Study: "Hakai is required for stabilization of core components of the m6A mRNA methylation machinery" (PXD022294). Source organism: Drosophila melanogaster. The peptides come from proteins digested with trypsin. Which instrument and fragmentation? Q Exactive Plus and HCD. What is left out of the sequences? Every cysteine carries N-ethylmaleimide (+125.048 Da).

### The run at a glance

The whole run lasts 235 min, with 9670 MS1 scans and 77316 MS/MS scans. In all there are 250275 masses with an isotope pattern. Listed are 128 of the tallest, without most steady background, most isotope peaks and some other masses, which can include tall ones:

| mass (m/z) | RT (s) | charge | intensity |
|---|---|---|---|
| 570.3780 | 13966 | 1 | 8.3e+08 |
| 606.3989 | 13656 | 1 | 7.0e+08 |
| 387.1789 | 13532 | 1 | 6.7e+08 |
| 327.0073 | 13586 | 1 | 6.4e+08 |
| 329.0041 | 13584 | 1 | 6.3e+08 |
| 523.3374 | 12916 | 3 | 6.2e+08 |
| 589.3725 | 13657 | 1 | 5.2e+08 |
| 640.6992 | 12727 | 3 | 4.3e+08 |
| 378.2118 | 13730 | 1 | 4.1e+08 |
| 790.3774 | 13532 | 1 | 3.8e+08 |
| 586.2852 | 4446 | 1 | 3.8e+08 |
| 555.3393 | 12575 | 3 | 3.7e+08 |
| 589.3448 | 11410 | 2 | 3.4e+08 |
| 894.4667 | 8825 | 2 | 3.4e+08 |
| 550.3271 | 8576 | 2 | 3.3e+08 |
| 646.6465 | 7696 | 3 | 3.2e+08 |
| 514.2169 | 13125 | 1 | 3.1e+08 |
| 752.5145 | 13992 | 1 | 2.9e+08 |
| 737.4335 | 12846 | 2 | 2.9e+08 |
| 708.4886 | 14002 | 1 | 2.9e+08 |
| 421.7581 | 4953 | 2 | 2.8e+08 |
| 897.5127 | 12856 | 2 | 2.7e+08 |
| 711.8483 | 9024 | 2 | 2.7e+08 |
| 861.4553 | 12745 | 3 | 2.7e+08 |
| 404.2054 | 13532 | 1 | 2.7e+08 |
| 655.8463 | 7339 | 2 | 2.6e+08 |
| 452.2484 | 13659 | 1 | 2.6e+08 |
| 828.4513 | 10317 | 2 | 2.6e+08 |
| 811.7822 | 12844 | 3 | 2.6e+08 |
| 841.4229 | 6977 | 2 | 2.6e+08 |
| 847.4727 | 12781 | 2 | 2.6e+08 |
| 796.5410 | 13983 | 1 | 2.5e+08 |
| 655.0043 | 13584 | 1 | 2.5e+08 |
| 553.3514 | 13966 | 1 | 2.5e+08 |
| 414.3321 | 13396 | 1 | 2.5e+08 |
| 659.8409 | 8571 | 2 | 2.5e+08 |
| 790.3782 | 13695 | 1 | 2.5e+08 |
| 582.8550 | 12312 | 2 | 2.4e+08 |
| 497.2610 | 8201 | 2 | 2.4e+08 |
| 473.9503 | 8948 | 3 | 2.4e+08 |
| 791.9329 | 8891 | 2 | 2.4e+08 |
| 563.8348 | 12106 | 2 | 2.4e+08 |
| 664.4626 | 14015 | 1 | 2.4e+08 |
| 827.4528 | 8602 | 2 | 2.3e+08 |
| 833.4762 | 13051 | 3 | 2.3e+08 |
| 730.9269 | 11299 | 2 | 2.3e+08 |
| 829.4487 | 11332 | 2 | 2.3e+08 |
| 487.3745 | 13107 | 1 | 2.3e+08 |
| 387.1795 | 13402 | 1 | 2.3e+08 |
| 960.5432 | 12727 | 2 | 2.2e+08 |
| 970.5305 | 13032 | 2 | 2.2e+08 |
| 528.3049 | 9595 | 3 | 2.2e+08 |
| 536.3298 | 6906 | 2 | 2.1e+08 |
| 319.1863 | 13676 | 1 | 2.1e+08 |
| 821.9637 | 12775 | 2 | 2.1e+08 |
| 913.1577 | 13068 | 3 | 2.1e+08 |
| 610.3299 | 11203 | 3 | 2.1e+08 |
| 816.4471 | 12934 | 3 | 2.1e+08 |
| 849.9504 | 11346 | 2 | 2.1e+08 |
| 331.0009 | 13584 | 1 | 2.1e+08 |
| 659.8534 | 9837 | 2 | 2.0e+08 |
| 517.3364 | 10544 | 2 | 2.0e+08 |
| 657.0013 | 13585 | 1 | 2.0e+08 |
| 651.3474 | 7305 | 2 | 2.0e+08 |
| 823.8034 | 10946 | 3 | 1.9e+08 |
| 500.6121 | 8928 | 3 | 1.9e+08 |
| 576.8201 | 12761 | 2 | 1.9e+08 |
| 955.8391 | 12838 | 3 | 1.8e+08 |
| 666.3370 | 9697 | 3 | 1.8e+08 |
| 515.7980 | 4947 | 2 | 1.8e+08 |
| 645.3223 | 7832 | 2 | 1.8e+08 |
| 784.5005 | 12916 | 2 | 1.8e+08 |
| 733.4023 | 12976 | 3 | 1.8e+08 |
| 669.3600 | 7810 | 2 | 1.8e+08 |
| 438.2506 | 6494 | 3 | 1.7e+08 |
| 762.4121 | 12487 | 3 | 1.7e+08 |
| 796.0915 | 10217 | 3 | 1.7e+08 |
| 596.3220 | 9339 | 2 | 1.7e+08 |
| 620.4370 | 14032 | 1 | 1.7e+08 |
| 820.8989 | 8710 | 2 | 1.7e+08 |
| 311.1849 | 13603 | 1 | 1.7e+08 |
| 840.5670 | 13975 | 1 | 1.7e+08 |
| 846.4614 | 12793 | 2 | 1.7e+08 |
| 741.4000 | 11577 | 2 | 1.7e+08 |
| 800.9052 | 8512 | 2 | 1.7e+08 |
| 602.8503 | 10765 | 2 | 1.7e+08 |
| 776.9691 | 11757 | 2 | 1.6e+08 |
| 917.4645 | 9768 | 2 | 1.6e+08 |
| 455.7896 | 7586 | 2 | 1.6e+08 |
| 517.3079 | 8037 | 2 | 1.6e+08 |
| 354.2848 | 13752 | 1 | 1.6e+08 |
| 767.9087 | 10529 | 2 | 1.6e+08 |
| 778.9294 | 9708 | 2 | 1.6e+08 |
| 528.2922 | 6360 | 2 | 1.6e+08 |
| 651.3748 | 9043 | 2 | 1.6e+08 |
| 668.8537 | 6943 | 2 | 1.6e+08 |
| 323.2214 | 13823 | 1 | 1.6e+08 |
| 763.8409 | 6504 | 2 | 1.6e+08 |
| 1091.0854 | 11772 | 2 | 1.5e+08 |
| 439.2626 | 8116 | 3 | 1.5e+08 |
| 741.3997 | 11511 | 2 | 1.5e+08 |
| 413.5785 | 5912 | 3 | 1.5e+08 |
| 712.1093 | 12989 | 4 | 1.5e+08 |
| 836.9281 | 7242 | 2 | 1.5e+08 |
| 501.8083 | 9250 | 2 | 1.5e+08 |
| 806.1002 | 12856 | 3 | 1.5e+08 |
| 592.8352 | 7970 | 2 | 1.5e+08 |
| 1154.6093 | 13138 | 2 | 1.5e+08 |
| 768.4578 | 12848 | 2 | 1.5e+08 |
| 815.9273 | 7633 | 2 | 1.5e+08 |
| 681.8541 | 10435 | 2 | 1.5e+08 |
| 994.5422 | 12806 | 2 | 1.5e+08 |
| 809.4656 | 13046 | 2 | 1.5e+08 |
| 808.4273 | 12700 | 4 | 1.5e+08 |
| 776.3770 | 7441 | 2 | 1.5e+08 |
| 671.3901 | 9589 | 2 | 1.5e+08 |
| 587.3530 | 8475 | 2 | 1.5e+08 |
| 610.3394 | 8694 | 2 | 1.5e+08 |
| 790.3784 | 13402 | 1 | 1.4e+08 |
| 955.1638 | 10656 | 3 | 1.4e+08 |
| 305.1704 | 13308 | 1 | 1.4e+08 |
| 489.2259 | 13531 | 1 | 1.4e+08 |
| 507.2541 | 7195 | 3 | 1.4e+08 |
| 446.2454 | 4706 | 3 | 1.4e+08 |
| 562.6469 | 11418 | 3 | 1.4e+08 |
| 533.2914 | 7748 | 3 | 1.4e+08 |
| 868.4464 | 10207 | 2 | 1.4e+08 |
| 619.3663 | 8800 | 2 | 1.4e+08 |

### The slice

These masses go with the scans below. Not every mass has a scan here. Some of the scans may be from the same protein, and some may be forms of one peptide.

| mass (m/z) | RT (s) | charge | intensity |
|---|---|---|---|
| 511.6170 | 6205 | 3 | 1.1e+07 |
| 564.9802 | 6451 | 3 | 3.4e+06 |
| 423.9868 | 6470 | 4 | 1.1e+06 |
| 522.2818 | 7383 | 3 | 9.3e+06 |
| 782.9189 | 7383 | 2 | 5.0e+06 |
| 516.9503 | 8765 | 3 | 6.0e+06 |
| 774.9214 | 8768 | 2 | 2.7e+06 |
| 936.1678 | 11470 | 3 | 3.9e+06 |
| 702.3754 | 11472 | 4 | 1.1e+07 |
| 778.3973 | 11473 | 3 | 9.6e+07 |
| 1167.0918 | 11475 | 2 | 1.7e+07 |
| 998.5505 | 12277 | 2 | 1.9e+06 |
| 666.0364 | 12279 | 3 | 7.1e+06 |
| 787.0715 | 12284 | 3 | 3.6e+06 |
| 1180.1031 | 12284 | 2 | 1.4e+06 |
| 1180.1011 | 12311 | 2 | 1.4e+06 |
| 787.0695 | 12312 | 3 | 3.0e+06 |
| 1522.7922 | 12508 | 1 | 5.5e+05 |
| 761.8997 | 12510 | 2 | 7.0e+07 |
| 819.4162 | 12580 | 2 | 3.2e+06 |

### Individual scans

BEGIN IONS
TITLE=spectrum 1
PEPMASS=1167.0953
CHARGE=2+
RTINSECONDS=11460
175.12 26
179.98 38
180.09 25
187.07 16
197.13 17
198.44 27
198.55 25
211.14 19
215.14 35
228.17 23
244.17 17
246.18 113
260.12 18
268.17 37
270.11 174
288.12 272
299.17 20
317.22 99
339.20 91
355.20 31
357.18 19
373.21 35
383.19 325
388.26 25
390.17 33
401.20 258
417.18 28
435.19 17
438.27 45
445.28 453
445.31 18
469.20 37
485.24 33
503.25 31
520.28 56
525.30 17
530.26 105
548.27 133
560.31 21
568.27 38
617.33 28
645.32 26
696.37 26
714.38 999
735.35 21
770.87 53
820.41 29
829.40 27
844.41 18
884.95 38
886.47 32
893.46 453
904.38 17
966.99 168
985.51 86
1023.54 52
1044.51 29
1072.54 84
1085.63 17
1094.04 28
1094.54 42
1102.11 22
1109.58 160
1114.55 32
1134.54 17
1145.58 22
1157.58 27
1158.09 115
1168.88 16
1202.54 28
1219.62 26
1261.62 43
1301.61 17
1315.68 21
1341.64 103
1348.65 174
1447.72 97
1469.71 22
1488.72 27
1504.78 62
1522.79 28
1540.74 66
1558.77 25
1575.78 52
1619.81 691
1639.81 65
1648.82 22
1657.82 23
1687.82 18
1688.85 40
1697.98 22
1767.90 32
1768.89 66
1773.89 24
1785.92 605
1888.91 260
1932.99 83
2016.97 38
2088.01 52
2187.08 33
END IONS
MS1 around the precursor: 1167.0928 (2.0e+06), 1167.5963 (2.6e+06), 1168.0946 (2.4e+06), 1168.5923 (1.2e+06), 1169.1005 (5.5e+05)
Explained peaks: y2 246.18, y3 317.22, y4 388.26, y5 445.28, y6 560.31, y7 617.33, y8 714.38, y9 829.40, y10 985.51, y11 1114.55, y12 1261.62, y14 1447.72, y15 1575.78, y16 1688.85, y17 1785.92, y17^2 893.46, y18 1932.99, y18^2 966.99, y19^2 1023.54, y21^2 1109.58, b2 187.07, b3 288.12, b4 401.20, b5 548.27, b6 645.32, b8 886.47, b13 1504.78, b14 1619.81, b16 1773.89, b17 1888.91, b19 2016.97, b20 2088.01, b20^2 1044.51, b21 2187.08, b21^2 1094.04, y2-18 228.17, y8-18 696.37, y17-18 1767.90, y17-17 1768.89, y17-17^2 884.95, b3-18 270.11, b4-18 383.19, b5-18 530.26, a3 260.12, a4 373.21, a5 520.28, prec-18^2 1158.09, internal TL-18 197.13, internal PL 211.14, internal TL 215.14, internal GAAV 299.17, internal PLQ 339.20, internal PLQV 438.27, internal PGDGAA 469.20, internal PLQVS 525.30, b21^2 iso1 1094.54
Plausible peptides:
1) DATLFPLQVSFERDPGDGAAVK - 99%
From: Hypoxia up-regulated protein 1 (Grp170, O46067)

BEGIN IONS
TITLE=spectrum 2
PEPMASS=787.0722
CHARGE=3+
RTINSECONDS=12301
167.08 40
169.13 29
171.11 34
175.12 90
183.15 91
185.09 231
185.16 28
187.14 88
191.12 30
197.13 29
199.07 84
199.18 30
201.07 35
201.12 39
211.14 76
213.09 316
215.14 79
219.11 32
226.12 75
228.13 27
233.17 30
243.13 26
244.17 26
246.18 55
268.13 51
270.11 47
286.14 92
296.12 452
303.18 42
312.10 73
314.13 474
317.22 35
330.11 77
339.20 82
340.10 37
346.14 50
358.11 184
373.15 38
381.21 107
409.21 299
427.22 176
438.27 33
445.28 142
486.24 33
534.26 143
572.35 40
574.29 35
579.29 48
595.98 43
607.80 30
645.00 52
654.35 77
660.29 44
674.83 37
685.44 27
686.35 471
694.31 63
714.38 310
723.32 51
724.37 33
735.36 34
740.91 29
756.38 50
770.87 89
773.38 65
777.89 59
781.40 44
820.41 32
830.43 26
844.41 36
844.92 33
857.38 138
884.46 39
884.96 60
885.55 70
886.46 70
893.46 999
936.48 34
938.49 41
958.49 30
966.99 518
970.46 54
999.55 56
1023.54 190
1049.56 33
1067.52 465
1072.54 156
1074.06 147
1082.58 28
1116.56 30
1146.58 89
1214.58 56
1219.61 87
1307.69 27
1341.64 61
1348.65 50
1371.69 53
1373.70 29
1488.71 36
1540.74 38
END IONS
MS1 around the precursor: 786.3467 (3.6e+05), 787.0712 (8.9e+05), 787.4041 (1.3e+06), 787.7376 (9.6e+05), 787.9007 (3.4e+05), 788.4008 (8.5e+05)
Against scan 1, the neutral mass is about 26.02 Da heavier. Shared peaks include scan 1's y2, y3, y5, y8, y17^2, y18^2 and y19^2. Shifted by that mass: that scan's b2 to 213.09, b3 to 314.13, b4 to 427.22, b5 to 574.29.
Explained peaks: y2 246.18, y3 317.22, y5 445.28, y8 714.38, y13 1348.65, y13^2 674.83, y14^2 724.37, y17^2 893.46, y18^2 966.99, y19^2 1023.54, y20^2 1074.06, b2 213.09, b3 314.13, b4 427.22, b5 574.29, y17-18^2 884.46, y18-17^2 958.49, b3-18 296.12, b4-18 409.21, a2 185.09, a3 286.14, prec-17^3 781.40, internal AV 171.11, internal PL-28 183.15, internal TL-28 187.14, internal TL-18 197.13, internal PL 211.14, internal TL 215.14, internal QV 228.13, internal DPG 270.11, internal PLQ 339.20, internal PLQV 438.27, y17-18^2 iso1 884.96
Plausible peptides:
1) (+26.02)-DATLFPLQVSFERDPGDGAAVK - 85%
From: Hypoxia up-regulated protein 1 (Grp170, O46067)

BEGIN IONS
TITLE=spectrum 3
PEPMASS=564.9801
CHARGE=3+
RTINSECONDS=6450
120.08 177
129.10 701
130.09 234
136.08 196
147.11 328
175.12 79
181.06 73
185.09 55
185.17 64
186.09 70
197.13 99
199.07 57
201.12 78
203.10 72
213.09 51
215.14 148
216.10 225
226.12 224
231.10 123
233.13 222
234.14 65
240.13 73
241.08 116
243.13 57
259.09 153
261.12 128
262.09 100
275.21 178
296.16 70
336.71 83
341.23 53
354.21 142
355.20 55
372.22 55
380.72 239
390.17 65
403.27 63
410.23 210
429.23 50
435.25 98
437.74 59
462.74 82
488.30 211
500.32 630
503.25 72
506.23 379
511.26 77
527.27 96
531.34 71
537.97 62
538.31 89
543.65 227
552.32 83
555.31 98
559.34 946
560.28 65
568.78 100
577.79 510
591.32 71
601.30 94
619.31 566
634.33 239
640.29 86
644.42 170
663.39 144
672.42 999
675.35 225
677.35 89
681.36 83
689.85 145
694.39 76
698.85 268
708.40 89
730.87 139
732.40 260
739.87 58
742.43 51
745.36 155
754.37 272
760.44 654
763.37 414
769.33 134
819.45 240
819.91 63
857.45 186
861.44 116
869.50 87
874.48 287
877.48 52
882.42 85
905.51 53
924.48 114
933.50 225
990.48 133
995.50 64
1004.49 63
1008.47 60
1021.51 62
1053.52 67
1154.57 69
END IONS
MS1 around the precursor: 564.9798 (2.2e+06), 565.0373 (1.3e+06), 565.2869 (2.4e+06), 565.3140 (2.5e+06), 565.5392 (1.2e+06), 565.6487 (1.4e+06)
Explained peaks: y1 147.11, y2 275.21, y3 403.27, y4 500.32, y5 663.39, y6 760.44, y6^2 380.72, y7 874.48, y7^2 437.74, y8 1021.51, y8^2 511.26, b3 341.23, b4 488.30, b5 559.34, b6 672.42, b6^2 336.71, b7 819.45, b7^2 410.23, b8 933.50, y1-18 129.10, y1-17 130.09, y7-17 857.45, y7-17^2 429.23, y8-17 1004.49, b8-64 869.50, a5 531.34, a6 644.42, a8 905.51, prec-64^3 543.65, internal PQK 354.21, immonium F 120.08, immonium Y 136.08
Plausible peptides:
1) RALFALM(+15.99)NPYPQKK - 99%
From: Hypoxia up-regulated protein 1 (Grp170, O46067)

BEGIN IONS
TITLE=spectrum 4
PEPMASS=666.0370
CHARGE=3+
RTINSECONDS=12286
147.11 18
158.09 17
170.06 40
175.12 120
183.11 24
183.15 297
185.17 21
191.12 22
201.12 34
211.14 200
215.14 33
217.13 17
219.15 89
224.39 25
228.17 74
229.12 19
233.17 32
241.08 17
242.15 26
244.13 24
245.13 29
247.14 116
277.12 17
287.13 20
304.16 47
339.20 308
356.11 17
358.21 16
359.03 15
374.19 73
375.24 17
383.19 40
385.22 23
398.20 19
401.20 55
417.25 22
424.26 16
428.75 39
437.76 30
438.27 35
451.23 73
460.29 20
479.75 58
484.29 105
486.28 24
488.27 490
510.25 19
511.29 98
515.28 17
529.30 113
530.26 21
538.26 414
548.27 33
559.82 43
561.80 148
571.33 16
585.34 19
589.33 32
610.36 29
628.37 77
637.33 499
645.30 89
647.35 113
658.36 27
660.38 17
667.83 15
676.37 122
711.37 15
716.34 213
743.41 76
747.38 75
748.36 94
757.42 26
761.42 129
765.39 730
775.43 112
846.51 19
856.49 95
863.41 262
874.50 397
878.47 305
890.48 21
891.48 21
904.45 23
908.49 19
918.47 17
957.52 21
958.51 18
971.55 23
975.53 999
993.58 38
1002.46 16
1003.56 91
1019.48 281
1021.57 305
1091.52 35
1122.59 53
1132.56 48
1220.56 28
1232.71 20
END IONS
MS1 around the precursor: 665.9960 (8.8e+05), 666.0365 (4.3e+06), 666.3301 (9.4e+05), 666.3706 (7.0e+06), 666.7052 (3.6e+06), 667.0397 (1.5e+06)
Explained peaks: y1 175.12, y2 304.16, y3 451.23, y4 538.26, y5 637.33, y6 765.39, y7 878.47, y8 975.53, y8^2 488.27, y9 1122.59, y9^2 561.80, b2 247.14, b5 589.33, b6 660.38, b7 761.42, b8 874.50, b8^2 437.76, b9 1021.57, b9^2 511.29, b10^2 559.82, y1-17 158.09, y2-17 287.13, y6-18 747.38, y6-17 748.36, y6-18^2 374.19, y8-18 957.52, y8-17 958.51, y8-17^2 479.75, b5-18 571.33, b7-18 743.41, b8-18 856.49, b8-18^2 428.75, b9-18 1003.56, a2 219.15, a8 846.51, a9 993.58, internal PL-28 183.15, internal PL 211.14, internal TL 215.14, internal FP-28 217.13, internal VK 228.17, internal LQ 242.15, internal KD 244.13, internal FP 245.13, internal FE 277.12, internal PLQ 339.20, internal LFP 358.21, internal DATL 401.20, internal PLQV 438.27
Plausible peptides:
1) FVVKDATLFPLQVSFER - 99%
From: Hypoxia up-regulated protein 1 (Grp170, O46067)

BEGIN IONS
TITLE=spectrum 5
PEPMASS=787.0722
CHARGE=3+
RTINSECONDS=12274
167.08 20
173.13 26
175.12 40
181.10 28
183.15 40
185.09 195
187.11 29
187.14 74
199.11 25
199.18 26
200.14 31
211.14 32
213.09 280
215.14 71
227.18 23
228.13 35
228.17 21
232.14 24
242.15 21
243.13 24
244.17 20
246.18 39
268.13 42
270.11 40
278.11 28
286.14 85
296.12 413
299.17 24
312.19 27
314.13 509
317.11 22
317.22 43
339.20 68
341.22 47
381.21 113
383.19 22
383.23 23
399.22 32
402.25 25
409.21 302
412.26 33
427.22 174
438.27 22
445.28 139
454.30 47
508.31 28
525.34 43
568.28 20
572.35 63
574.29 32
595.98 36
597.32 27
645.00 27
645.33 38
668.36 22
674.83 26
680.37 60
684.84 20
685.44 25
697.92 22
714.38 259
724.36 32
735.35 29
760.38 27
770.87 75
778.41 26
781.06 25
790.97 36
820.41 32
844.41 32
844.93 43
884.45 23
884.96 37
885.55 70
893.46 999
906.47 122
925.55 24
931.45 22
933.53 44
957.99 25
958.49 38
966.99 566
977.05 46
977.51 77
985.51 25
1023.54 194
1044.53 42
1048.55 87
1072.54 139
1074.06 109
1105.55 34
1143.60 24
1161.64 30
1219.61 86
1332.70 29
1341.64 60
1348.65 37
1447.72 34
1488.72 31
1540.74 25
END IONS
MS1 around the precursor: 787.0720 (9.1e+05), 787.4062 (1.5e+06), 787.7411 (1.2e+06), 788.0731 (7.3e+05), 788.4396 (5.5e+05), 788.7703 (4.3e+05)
Same precursor as scan 2 and at about the same time. The peaks in common include scan 2's y8, y13, y13^2, y14^2, y17^2, y18^2, y19^2 and y20^2.
Explained peaks: y2 246.18, y3 317.22, y5 445.28, y8 714.38, y10 985.51, y13 1348.65, y13^2 674.83, y14 1447.72, y14^2 724.36, y16^2 844.93, y17^2 893.46, y18^2 966.99, y19^2 1023.54, y20^2 1074.06, b2 213.09, b3 314.13, b4 427.22, b5 574.29, y2-18 228.17, y17-18^2 884.45, y18-18^2 957.99, y18-17^2 958.49, b3-18 296.12, b4-18 409.21, a2 185.09, a3 286.14, a4 399.22, prec-18^3 781.06, internal PL-28 183.15, internal VS 187.11, internal TL-28 187.14, internal QV-28 200.14, internal PL 211.14, internal TL 215.14, internal QV 228.13, internal LQ 242.15, internal DPG 270.11, internal GAAV 299.17, internal PLQ 339.20, internal LQV 341.22, internal PLQV 438.27, y17-18^2 iso1 884.96
Plausible peptides:
1) (+26.02)-DATLFPLQVSFERDPGDGAAVK - 85%
From: Hypoxia up-regulated protein 1 (Grp170, O46067)

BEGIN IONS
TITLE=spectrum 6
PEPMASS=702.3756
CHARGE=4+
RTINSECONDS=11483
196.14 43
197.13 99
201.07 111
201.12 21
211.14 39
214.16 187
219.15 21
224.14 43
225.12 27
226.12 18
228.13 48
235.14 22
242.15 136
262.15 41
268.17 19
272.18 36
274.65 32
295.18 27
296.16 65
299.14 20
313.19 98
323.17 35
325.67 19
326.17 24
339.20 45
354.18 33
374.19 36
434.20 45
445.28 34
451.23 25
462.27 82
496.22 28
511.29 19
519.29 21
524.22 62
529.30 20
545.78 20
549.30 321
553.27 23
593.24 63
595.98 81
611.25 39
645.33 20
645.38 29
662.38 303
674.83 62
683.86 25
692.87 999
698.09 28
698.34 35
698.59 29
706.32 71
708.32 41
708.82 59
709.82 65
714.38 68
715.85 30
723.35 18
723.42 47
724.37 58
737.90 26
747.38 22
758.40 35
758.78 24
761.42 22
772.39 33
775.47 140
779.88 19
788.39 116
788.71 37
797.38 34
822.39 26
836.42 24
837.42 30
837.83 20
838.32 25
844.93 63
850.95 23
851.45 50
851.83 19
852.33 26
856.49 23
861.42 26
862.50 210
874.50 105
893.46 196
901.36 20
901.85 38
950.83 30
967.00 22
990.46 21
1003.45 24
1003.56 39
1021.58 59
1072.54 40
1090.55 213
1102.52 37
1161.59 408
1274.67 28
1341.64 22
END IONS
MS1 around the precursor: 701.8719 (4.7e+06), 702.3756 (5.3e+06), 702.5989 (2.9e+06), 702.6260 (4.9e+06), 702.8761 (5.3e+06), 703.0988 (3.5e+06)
Compared with scan 1, the neutral mass is about 473.30 Da heavier. Recurring here: that scan's y5, y8, y17^2 and y18^2. Shifted by that mass: scan 1's b3 to 761.42 (b7 here), b4 to 874.50 (b8 here), b5 to 1021.58 (b9 here).
Explained peaks: y5 445.28, y8 714.38, y13^2 674.83, y14^2 724.37, y15^2 788.39, y16^2 844.93, y17^2 893.46, y17^3 595.98, y18^2 967.00, b7 761.42, b8 874.50, b9 1021.58, b9^2 511.29, y14-17^2 715.85, y15-17^2 779.88, y16-17^2 836.42, b8-18 856.49, b9-18 1003.56, a2 219.15
Plausible peptides:
1) FVVKDATLFPLQVSFERDPGDGAAVK - 90%
From: Hypoxia up-regulated protein 1 (Grp170, O46067)

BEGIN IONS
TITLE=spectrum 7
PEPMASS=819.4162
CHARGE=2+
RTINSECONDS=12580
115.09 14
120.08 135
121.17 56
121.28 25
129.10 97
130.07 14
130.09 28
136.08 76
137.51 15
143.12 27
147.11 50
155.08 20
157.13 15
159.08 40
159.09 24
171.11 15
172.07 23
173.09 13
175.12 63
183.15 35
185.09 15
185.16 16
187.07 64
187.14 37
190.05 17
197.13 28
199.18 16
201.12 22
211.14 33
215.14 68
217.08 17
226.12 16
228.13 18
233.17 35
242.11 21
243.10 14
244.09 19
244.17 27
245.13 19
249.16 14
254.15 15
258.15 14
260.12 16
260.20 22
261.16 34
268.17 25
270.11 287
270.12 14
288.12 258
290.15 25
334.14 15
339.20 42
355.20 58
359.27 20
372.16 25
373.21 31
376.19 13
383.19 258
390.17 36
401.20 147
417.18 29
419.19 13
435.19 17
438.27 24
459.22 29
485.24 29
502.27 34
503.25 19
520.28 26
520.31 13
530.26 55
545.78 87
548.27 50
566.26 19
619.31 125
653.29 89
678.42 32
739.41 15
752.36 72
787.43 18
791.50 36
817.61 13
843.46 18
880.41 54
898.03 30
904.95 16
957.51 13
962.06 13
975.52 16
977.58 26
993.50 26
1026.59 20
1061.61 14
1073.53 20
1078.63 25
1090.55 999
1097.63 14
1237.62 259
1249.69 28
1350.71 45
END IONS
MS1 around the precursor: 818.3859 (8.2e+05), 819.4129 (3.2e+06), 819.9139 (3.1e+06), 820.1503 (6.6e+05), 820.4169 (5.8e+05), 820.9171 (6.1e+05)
Against scan 1, this peptide measures about 695.36 Da lighter. Recurring here: that scan's b2, b3, b4 and b5. Moved by the same mass: that scan's y11 to 419.19 (y3 here), y12 to 566.26 (y4 here), y14 to 752.36 (y6 here), y15 to 880.41 (y7 here), y16 to 993.50 (y8 here).
Explained peaks: y2 290.15, y3 419.19, y4 566.26, y5 653.29, y6 752.36, y7 880.41, y8 993.50, y9 1090.55, y9^2 545.78, y10 1237.62, y10^2 619.31, y11 1350.71, b2 187.07, b3 288.12, b4 401.20, b5 548.27, y9-17 1073.53, b3-18 270.11, b4-18 383.19, b5-18 530.26, a2 159.08, a3 260.12, a4 373.21, a5 520.28, internal AT-18 155.08, internal AT 173.09, internal PL-28 183.15, internal TL-28 187.14, internal TL-18 197.13, internal PL 211.14, internal TL 215.14, internal QV 228.13, internal LF-28 233.17, internal FP 245.13, internal LF 261.16, internal PLQ 339.20, internal PLQV 438.27, immonium F 120.08
Plausible peptides:
1) DATLFPLQVSFERD - 90%
From: Hypoxia up-regulated protein 1 (Grp170, O46067)

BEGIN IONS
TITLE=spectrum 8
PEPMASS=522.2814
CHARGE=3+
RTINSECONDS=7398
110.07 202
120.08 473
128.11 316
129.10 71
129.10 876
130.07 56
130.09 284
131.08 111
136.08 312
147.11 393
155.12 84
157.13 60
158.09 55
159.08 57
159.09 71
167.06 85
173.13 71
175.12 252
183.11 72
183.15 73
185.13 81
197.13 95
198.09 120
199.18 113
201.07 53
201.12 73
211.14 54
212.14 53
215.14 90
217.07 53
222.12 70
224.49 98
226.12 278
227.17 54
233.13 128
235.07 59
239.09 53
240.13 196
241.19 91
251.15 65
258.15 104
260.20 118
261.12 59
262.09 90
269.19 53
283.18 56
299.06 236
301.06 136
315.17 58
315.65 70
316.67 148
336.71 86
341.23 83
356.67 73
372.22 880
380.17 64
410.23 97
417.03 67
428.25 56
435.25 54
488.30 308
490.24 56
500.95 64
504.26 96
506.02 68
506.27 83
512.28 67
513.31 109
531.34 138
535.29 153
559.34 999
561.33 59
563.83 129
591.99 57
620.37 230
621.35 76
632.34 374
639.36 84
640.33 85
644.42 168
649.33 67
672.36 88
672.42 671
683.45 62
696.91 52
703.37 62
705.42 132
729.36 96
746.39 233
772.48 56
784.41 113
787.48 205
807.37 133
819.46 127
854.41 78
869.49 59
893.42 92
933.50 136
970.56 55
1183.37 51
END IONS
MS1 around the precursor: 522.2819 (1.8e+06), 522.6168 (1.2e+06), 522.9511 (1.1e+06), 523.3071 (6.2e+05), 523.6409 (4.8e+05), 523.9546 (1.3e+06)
Relative to scan 3, this peptide measures about 128.10 Da lighter. Recurring here: scan 3's b4, b5, b6, b6^2, b7, b7^2, b8 and y1. Shifted by that mass, divided by the ion's charge: scan 3's y4 to 372.22 (y3 here), y5 to 535.29 (y4 here), y6 to 632.34 (y5 here), y6^2 to 316.67 (y5^2 here), y7 to 746.39 (y6 here).
Explained peaks: y1 147.11, y3 372.22, y4 535.29, y5 632.34, y5^2 316.67, y6 746.39, y7 893.42, b3 341.23, b4 488.30, b5 559.34, b6 672.42, b6^2 336.71, b7 819.46, b7^2 410.23, b8 933.50, y1-18 129.10, y1-17 130.09, y2-17 258.15, y6-17 729.36, b8-64 869.49, a5 531.34, a6 644.42, prec-64^3 500.95, internal AL-28 157.13, internal AL 185.13, internal PQ 226.12, internal PY-28 233.13, internal PY 261.12, internal M(+15.99)N 262.09, immonium F 120.08, immonium Y 136.08
Plausible peptides:
1) RALFALM(+15.99)NPYPQK - 99%
From: Hypoxia up-regulated protein 1 (Grp170, O46067)

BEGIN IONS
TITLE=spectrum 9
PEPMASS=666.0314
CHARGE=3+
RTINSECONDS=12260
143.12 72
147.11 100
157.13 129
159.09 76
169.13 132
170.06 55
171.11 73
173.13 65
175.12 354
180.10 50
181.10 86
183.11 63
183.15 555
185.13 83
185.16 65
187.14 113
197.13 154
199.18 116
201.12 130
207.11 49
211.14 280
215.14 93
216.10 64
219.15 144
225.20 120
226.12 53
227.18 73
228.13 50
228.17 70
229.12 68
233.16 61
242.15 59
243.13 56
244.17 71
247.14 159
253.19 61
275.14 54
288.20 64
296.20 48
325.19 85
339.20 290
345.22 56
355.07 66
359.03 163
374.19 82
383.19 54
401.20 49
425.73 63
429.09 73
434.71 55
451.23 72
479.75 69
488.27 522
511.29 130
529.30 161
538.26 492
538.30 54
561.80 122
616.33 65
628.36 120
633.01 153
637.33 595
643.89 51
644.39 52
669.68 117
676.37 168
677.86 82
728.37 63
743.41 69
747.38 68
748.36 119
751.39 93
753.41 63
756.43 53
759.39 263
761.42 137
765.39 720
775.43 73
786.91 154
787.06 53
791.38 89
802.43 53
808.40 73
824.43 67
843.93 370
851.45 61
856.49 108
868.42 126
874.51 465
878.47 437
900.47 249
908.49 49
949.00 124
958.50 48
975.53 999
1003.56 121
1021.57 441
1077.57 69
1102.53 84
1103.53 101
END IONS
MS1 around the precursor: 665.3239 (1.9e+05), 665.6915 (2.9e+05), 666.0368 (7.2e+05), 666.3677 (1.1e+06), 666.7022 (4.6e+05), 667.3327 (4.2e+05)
Same precursor as scan 4 and at about the same time. The peaks in common include scan 4's y3, y4, y5, y6, y7, y8, y8^2 and y9^2.
Explained peaks: y1 175.12, y3 451.23, y3^2 226.12, y4 538.26, y5 637.33, y6 765.39, y7 878.47, y8 975.53, y8^2 488.27, y9^2 561.80, b2 247.14, b7 761.42, b8 874.51, b9 1021.57, b9^2 511.29, y6-18 747.38, y6-17 748.36, y6-18^2 374.19, y8-17 958.50, y8-17^2 479.75, b7-18 743.41, b8-18 856.49, b9-18 1003.56, a2 219.15, internal PL-28 183.15, internal TL-28 187.14, internal TL-18 197.13, internal PL 211.14, internal TL 215.14, internal QV 228.13, internal VK 228.17, internal LQ 242.15, internal PLQ 339.20, internal DATL 401.20
Plausible peptides:
1) FVVKDATLFPLQVSFER - 90%
From: Hypoxia up-regulated protein 1 (Grp170, O46067)

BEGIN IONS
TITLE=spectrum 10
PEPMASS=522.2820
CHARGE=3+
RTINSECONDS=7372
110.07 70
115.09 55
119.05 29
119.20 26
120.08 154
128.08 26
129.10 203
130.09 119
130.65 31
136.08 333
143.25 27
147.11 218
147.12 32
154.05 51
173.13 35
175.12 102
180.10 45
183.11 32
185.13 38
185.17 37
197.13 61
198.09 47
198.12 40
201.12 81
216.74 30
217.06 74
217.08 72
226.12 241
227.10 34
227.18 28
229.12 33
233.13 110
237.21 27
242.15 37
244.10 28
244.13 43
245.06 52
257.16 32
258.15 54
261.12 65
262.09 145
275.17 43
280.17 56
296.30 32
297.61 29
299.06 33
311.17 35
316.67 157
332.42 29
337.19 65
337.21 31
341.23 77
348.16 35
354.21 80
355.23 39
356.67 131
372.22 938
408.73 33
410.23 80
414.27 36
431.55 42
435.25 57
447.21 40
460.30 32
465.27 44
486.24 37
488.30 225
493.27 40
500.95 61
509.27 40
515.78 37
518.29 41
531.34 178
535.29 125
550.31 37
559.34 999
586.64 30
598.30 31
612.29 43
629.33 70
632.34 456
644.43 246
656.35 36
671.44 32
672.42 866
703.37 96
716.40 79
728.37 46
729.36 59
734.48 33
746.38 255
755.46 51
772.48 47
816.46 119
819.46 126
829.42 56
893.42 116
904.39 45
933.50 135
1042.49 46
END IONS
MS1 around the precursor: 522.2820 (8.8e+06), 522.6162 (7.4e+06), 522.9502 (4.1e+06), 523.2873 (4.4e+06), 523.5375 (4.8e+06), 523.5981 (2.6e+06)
Same precursor as scan 8 and at about the same time. Recurring here: scan 8's b8, y1, y3, y4, y5, y5^2, y6 and y7.
Explained peaks: y1 147.11, y2 275.17, y3 372.22, y4 535.29, y5 632.34, y5^2 316.67, y6 746.38, y7 893.42, y7^2 447.21, b3 341.23, b4 488.30, b5 559.34, b5^2 280.17, b6 672.42, b7 819.46, b7^2 410.23, b8 933.50, b9^2 515.78, y1-18 129.10, y1-17 130.09, y2-18 257.16, y2-17 258.15, y3-18 354.21, y6-17 729.36, y7-64 829.42, b7-64 755.46, a4 460.30, a5 531.34, a6 644.43, prec-64^3 500.95, internal AL 185.13, internal PQ-28 198.12, internal PQ 226.12, internal PY-28 233.13, internal PY 261.12, internal M(+15.99)N 262.09, internal PYPQ 486.24, immonium F 120.08, immonium Y 136.08
Plausible peptides:
1) RALFALM(+15.99)NPYPQK - 99%
From: Hypoxia up-regulated protein 1 (Grp170, O46067)

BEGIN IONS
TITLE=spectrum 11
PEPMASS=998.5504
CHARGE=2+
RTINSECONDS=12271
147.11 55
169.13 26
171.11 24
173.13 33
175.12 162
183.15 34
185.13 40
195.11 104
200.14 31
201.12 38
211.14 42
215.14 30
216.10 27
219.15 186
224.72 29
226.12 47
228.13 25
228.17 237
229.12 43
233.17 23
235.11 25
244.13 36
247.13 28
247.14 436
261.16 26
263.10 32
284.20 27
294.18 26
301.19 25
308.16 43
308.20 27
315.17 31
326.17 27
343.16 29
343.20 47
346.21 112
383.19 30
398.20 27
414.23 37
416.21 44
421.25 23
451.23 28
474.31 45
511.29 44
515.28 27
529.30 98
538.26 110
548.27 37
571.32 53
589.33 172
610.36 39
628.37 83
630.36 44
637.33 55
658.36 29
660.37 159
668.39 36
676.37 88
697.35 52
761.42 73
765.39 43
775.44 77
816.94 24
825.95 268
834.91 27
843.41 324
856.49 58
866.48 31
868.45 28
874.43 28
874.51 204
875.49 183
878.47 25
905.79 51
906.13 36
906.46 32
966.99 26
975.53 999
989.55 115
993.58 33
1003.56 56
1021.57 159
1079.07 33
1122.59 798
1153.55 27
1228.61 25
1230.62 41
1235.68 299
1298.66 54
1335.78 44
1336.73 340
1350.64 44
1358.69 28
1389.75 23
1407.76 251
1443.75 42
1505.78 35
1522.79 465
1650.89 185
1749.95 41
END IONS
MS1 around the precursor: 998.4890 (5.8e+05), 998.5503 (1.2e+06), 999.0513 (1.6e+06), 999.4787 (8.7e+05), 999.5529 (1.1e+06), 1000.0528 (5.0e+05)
Same neutral mass as scan 4, at another charge and at about the same time. The peaks in common include that scan's y1, y3, y4, y5, y6, y7, y8 and y9.
Explained peaks: y1 175.12, y3 451.23, y4 538.26, y5 637.33, y6 765.39, y7 878.47, y8 975.53, y9 1122.59, y10 1235.68, y11 1336.73, y12 1407.76, y13 1522.79, y14 1650.89, y14^2 825.95, y15 1749.95, y15^2 875.49, b2 247.14, b3 346.21, b4 474.31, b5 589.33, b6 660.37, b7 761.42, b8 874.51, b9 1021.57, b9^2 511.29, y12-18 1389.75, y14-18^2 816.94, y15-18^2 866.48, b5-18 571.32, b8-18 856.49, b9-18 1003.56, a2 219.15, a9 993.58, prec-18^2 989.55, internal PL-28 183.15, internal QV-28 200.14, internal PL 211.14, internal TL 215.14, internal QV 228.13, internal VK 228.17, internal LF-28 233.17, internal SF 235.11, internal KD 244.13, internal LF 261.16, internal KDA 315.17, internal VKD 343.20, internal VKDA 414.23, internal KDAT 416.21
Plausible peptides:
1) FVVKDATLFPLQVSFER - 99%
From: Hypoxia up-regulated protein 1 (Grp170, O46067)

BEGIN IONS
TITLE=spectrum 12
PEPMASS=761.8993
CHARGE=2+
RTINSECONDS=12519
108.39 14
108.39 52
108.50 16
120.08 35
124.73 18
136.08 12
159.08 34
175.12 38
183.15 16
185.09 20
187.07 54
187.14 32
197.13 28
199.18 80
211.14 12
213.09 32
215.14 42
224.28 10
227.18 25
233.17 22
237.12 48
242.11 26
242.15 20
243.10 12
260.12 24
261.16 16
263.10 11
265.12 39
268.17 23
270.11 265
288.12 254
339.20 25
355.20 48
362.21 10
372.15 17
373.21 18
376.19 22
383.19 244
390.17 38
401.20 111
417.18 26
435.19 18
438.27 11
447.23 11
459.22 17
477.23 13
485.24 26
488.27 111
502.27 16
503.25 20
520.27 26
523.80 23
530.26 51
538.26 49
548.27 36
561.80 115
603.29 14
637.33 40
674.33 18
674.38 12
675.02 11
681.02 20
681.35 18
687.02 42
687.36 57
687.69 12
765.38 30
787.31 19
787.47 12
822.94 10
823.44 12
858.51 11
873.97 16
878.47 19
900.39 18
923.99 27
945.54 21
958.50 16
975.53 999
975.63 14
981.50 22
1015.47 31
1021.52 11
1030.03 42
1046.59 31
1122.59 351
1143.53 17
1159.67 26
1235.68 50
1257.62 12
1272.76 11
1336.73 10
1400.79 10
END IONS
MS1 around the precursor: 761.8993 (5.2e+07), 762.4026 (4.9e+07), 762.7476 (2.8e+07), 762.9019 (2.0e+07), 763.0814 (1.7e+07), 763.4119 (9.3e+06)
Against scan 7, this peptide measures about 115.03 Da lighter. Shared peaks include that scan's b2, b3, b4 and b5. Shifted by that mass: that scan's y5 to 538.26 (y4 here), y6 to 637.33 (y5 here), y7 to 765.38 (y6 here), y8 to 878.47 (y7 here), y9 to 975.53 (y8 here).
Explained peaks: y1 175.12, y4 538.26, y5 637.33, y6 765.38, y7 878.47, y8 975.53, y8^2 488.27, y9 1122.59, y9^2 561.80, y10 1235.68, y11 1336.73, b2 187.07, b3 288.12, b4 401.20, b5 548.27, y8-17 958.50, b3-18 270.11, b5-18 530.26, a2 159.08, a3 260.12, a4 373.21, a5 520.27, internal PL-28 183.15, internal TL-28 187.14, internal TL-18 197.13, internal PL 211.14, internal TL 215.14, internal LF-28 233.17, internal LQ 242.15, internal LF 261.16, internal PLQ 339.20, internal TLF 362.21, internal PLQV 438.27, immonium F 120.08
Plausible peptides:
1) DATLFPLQVSFER - 99%
From: Hypoxia up-regulated protein 1 (Grp170, O46067)
Further peaks fit a co-eluting peptide: LLPDTTDEQLLTSALEEKLR (3+, m/z 762.41): b2 227.18, y5 674.38, y6 787.47, y7 858.51, y8 945.54, y9 1046.59, y10 1159.67, y11 1272.76

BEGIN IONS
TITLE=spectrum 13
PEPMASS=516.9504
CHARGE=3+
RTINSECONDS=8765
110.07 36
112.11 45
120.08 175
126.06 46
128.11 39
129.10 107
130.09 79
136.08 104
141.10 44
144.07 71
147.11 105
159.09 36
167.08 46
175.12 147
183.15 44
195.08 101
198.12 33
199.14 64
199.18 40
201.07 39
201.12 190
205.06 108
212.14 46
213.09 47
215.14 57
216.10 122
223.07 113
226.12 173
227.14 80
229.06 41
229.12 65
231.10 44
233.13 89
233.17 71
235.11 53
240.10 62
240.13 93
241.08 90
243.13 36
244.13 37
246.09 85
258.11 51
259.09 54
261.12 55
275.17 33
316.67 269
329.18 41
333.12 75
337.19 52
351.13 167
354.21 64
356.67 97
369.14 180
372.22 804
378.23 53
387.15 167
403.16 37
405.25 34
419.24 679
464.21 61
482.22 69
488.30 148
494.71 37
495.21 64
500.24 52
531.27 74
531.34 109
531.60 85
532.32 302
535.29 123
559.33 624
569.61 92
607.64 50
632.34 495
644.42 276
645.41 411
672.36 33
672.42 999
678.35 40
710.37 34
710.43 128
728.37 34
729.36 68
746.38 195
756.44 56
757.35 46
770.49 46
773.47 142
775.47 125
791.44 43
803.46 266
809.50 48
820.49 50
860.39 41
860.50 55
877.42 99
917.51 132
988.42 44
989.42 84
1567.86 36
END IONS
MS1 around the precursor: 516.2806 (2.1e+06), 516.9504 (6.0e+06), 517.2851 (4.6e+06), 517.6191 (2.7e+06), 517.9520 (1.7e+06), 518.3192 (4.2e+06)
Against scan 8, the neutral mass is about 15.99 Da lighter. Recurring here: scan 8's b5, b6, y1, y3, y4, y5, y5^2 and y6. Shifted by that mass: that scan's b7 to 803.46, b8 to 917.51, y7 to 877.42.
Explained peaks: y1 147.11, y2 275.17, y3 372.22, y4 535.29, y5 632.34, y5^2 316.67, y6 746.38, y7 877.42, b4 488.30, b5 559.33, b6 672.42, b7 803.46, b8 917.51, y1-18 129.10, y1-17 130.09, y3-18 354.21, y6-17 729.36, y7-17 860.39, a5 531.34, a6 644.42, a7 775.47, immonium F 120.08, immonium Y 136.08
Plausible peptides:
1) RALFALMNPYPQK - 99%
From: Hypoxia up-regulated protein 1 (Grp170, O46067)

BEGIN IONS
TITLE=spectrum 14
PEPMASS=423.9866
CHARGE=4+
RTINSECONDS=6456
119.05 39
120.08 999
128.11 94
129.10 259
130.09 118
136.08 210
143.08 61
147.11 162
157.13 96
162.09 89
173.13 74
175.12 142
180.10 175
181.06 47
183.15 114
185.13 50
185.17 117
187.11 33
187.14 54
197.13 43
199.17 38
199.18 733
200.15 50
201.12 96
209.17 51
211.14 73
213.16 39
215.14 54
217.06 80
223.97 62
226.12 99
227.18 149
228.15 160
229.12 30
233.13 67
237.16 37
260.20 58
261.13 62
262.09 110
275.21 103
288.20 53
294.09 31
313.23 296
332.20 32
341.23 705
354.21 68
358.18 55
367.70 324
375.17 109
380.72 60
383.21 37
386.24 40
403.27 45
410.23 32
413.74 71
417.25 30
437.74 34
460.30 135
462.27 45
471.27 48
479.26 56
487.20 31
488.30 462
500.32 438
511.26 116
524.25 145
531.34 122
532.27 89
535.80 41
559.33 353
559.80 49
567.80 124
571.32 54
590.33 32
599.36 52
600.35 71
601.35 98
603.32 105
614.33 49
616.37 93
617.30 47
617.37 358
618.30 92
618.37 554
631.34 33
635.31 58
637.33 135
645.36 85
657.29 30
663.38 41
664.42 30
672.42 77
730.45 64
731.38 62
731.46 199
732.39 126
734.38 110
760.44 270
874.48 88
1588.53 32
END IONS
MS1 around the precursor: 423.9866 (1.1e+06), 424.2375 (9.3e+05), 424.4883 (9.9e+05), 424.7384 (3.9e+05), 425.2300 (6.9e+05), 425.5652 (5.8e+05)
The same neutral mass as scan 3, in a different charge state and at about the same time. Shared peaks include scan 3's y3, y4, y5, y6, y6^2, y7, y7^2 and y8^2.
Explained peaks: y1 147.11, y2 275.21, y3 403.27, y4 500.32, y5 663.38, y5^2 332.20, y6 760.44, y6^2 380.72, y7 874.48, y7^2 437.74, y8^2 511.26, y9^2 567.80, y10^2 603.32, b2 228.15, b3 341.23, b4 488.30, b5 559.33, b6 672.42, b7^2 410.23, y1-18 129.10, y1-17 130.09, y3-17 386.24, y8-64^2 479.26, y9-64^2 535.80, y10-64^2 571.32, b4-17 471.27, a2 200.15, a3 313.23, a4 460.30, a5 531.34, internal AL-28 157.13, internal AL 185.13, internal PQ 226.12, internal LM(+15.99) 261.13, internal M(+15.99)N 262.09, internal PQK 354.21, internal LM(+15.99)N 375.17, internal PYPQK 614.33, immonium F 120.08, immonium Y 136.08
Plausible peptides:
1) RALFALM(+15.99)NPYPQKK - 99%
From: Hypoxia up-regulated protein 1 (Grp170, O46067)

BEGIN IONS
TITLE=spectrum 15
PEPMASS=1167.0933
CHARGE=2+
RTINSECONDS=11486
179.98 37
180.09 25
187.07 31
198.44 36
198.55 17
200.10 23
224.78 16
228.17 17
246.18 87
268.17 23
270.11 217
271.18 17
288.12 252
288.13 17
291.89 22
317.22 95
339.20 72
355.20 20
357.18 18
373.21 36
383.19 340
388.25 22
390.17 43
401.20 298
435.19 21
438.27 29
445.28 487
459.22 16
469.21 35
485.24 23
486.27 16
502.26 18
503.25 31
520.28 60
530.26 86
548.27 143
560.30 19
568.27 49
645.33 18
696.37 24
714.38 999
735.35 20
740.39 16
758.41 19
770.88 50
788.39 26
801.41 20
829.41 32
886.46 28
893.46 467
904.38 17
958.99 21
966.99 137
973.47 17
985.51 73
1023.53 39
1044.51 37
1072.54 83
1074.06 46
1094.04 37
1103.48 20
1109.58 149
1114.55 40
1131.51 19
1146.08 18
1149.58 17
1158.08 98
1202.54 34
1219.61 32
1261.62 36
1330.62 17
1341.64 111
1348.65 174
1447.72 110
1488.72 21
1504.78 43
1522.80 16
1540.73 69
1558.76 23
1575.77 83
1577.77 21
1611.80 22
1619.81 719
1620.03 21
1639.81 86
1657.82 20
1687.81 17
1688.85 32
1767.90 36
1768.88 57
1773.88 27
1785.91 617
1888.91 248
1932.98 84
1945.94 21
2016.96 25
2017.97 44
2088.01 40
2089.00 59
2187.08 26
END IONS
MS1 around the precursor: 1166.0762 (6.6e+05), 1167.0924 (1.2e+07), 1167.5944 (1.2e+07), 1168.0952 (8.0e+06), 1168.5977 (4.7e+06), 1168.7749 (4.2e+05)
The same precursor as scan 1 and at about the same time. Shared peaks include scan 1's y15, y16, y17, y17^2, y18, y18^2, y19^2 and y21^2.
Explained peaks: y2 246.18, y3 317.22, y4 388.25, y5 445.28, y6 560.30, y8 714.38, y9 829.41, y10 985.51, y11 1114.55, y12 1261.62, y13 1348.65, y14 1447.72, y15 1575.77, y15^2 788.39, y16 1688.85, y17 1785.91, y17^2 893.46, y18 1932.98, y18^2 966.99, y19^2 1023.53, y20^2 1074.06, y21^2 1109.58, b2 187.07, b3 288.12, b4 401.20, b5 548.27, b6 645.33, b7 758.41, b8 886.46, b13 1504.78, b14 1619.81, b16 1773.88, b17 1888.91, b18 1945.94, b18^2 973.47, b19 2016.96, b20 2088.01, b20^2 1044.51, b21 2187.08, b21^2 1094.04, y2-18 228.17, y8-18 696.37, y15-17 1558.76, y17-18 1767.90, y17-17 1768.88, b3-18 270.11, b4-18 383.19, b5-18 530.26, b7-18 740.39, a4 373.21, a5 520.28, prec-18^2 1158.08, internal GAA 200.10, internal PLQ 339.20, internal PLQV 438.27, internal PGDGAA 469.21, internal FPLQ 486.27, b19 iso1 2017.97, b20 iso1 2089.00
Plausible peptides:
1) DATLFPLQVSFERDPGDGAAVK - 99%
From: Hypoxia up-regulated protein 1 (Grp170, O46067)

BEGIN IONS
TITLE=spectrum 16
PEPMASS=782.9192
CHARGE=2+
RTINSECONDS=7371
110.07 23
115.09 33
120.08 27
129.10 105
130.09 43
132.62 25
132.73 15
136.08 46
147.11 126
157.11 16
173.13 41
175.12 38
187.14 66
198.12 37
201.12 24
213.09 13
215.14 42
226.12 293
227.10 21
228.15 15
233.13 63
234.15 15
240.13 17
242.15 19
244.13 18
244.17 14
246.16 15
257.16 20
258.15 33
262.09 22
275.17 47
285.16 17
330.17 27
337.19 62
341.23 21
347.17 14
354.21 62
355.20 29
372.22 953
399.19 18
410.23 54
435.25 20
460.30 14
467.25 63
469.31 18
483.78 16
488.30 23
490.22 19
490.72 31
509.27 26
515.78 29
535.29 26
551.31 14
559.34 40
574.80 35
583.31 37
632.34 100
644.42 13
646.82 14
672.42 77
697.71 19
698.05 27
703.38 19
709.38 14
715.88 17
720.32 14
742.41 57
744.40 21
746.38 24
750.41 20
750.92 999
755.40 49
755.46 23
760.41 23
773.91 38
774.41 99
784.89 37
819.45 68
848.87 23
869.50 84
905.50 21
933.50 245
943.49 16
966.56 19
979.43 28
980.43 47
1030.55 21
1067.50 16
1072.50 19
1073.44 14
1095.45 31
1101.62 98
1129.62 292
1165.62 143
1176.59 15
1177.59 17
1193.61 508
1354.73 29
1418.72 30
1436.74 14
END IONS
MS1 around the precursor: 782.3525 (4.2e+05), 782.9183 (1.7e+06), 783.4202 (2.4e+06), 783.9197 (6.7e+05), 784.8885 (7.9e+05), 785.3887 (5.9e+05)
The same neutral mass as scan 10, at another charge and at about the same time. Shared peaks include that scan's b8, b9^2, y1, y2, y3, y4, y5 and y6.
Explained peaks: y1 147.11, y2 275.17, y3 372.22, y4 535.29, y5 632.34, y6 746.38, b2 228.15, b3 341.23, b4 488.30, b5 559.34, b6 672.42, b7 819.45, b7^2 410.23, b8 933.50, b8^2 467.25, b9 1030.55, b9^2 515.78, b10 1193.61, b12 1418.72, y1-18 129.10, y1-17 130.09, y2-18 257.16, y2-17 258.15, y3-18 354.21, y3-17 355.20, b7-64 755.46, b8-64 869.50, b9-64 966.56, b10-64 1129.62, b10-17 1176.59, b12-64 1354.73, a4 460.30, a6 644.42, a8 905.50, a10 1165.62, prec-64^2 750.92, prec-18^2 773.91, prec-17^2 774.41, internal PQ-28 198.12, internal PQ 226.12, internal M(+15.99)N 262.09, immonium F 120.08, immonium Y 136.08, b10-17 iso1 1177.59
Plausible peptides:
1) RALFALM(+15.99)NPYPQK - 99%
From: Hypoxia up-regulated protein 1 (Grp170, O46067)

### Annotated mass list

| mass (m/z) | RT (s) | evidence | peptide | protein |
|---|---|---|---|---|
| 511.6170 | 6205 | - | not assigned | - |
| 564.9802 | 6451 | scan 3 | RALFALM(+15.99)NPYPQKK | Grp170 |
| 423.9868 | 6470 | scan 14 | RALFALM(+15.99)NPYPQKK | Grp170 |
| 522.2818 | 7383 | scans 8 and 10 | RALFALM(+15.99)NPYPQK | Grp170 |
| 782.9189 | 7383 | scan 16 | RALFALM(+15.99)NPYPQK | Grp170 |
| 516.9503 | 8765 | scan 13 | RALFALMNPYPQK | Grp170 |
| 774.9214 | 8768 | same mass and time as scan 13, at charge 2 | RALFALMNPYPQK | Grp170 |
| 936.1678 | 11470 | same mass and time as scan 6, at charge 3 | FVVKDATLFPLQVSFERDPGDGAAVK | Grp170 |
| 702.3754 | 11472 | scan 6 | FVVKDATLFPLQVSFERDPGDGAAVK | Grp170 |
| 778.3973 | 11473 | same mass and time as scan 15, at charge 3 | DATLFPLQVSFERDPGDGAAVK | Grp170 |
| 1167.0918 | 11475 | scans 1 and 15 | DATLFPLQVSFERDPGDGAAVK | Grp170 |
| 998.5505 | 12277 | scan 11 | FVVKDATLFPLQVSFER | Grp170 |
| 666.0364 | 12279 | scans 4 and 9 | FVVKDATLFPLQVSFER | Grp170 |
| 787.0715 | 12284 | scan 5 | (+26.02)-DATLFPLQVSFERDPGDGAAVK | Grp170 |
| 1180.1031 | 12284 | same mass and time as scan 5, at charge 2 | (+26.02)-DATLFPLQVSFERDPGDGAAVK | Grp170 |
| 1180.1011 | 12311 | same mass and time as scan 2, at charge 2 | (+26.02)-DATLFPLQVSFERDPGDGAAVK | Grp170 |
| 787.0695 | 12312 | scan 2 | (+26.02)-DATLFPLQVSFERDPGDGAAVK | Grp170 |
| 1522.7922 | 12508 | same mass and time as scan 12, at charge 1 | DATLFPLQVSFER | Grp170 |
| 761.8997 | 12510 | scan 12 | DATLFPLQVSFER | Grp170 |
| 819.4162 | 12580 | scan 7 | DATLFPLQVSFERD | Grp170 |

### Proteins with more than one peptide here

- Scans 1, 2, 3, 4, 5, 6, 7, 8, 9, 10, 11, 12, 13, 14, 15 and 16: 7 peptides of Hypoxia up-regulated protein 1 (Grp170, O46067). These scans cover residues 420-445 and 449-462 of its 923 residues.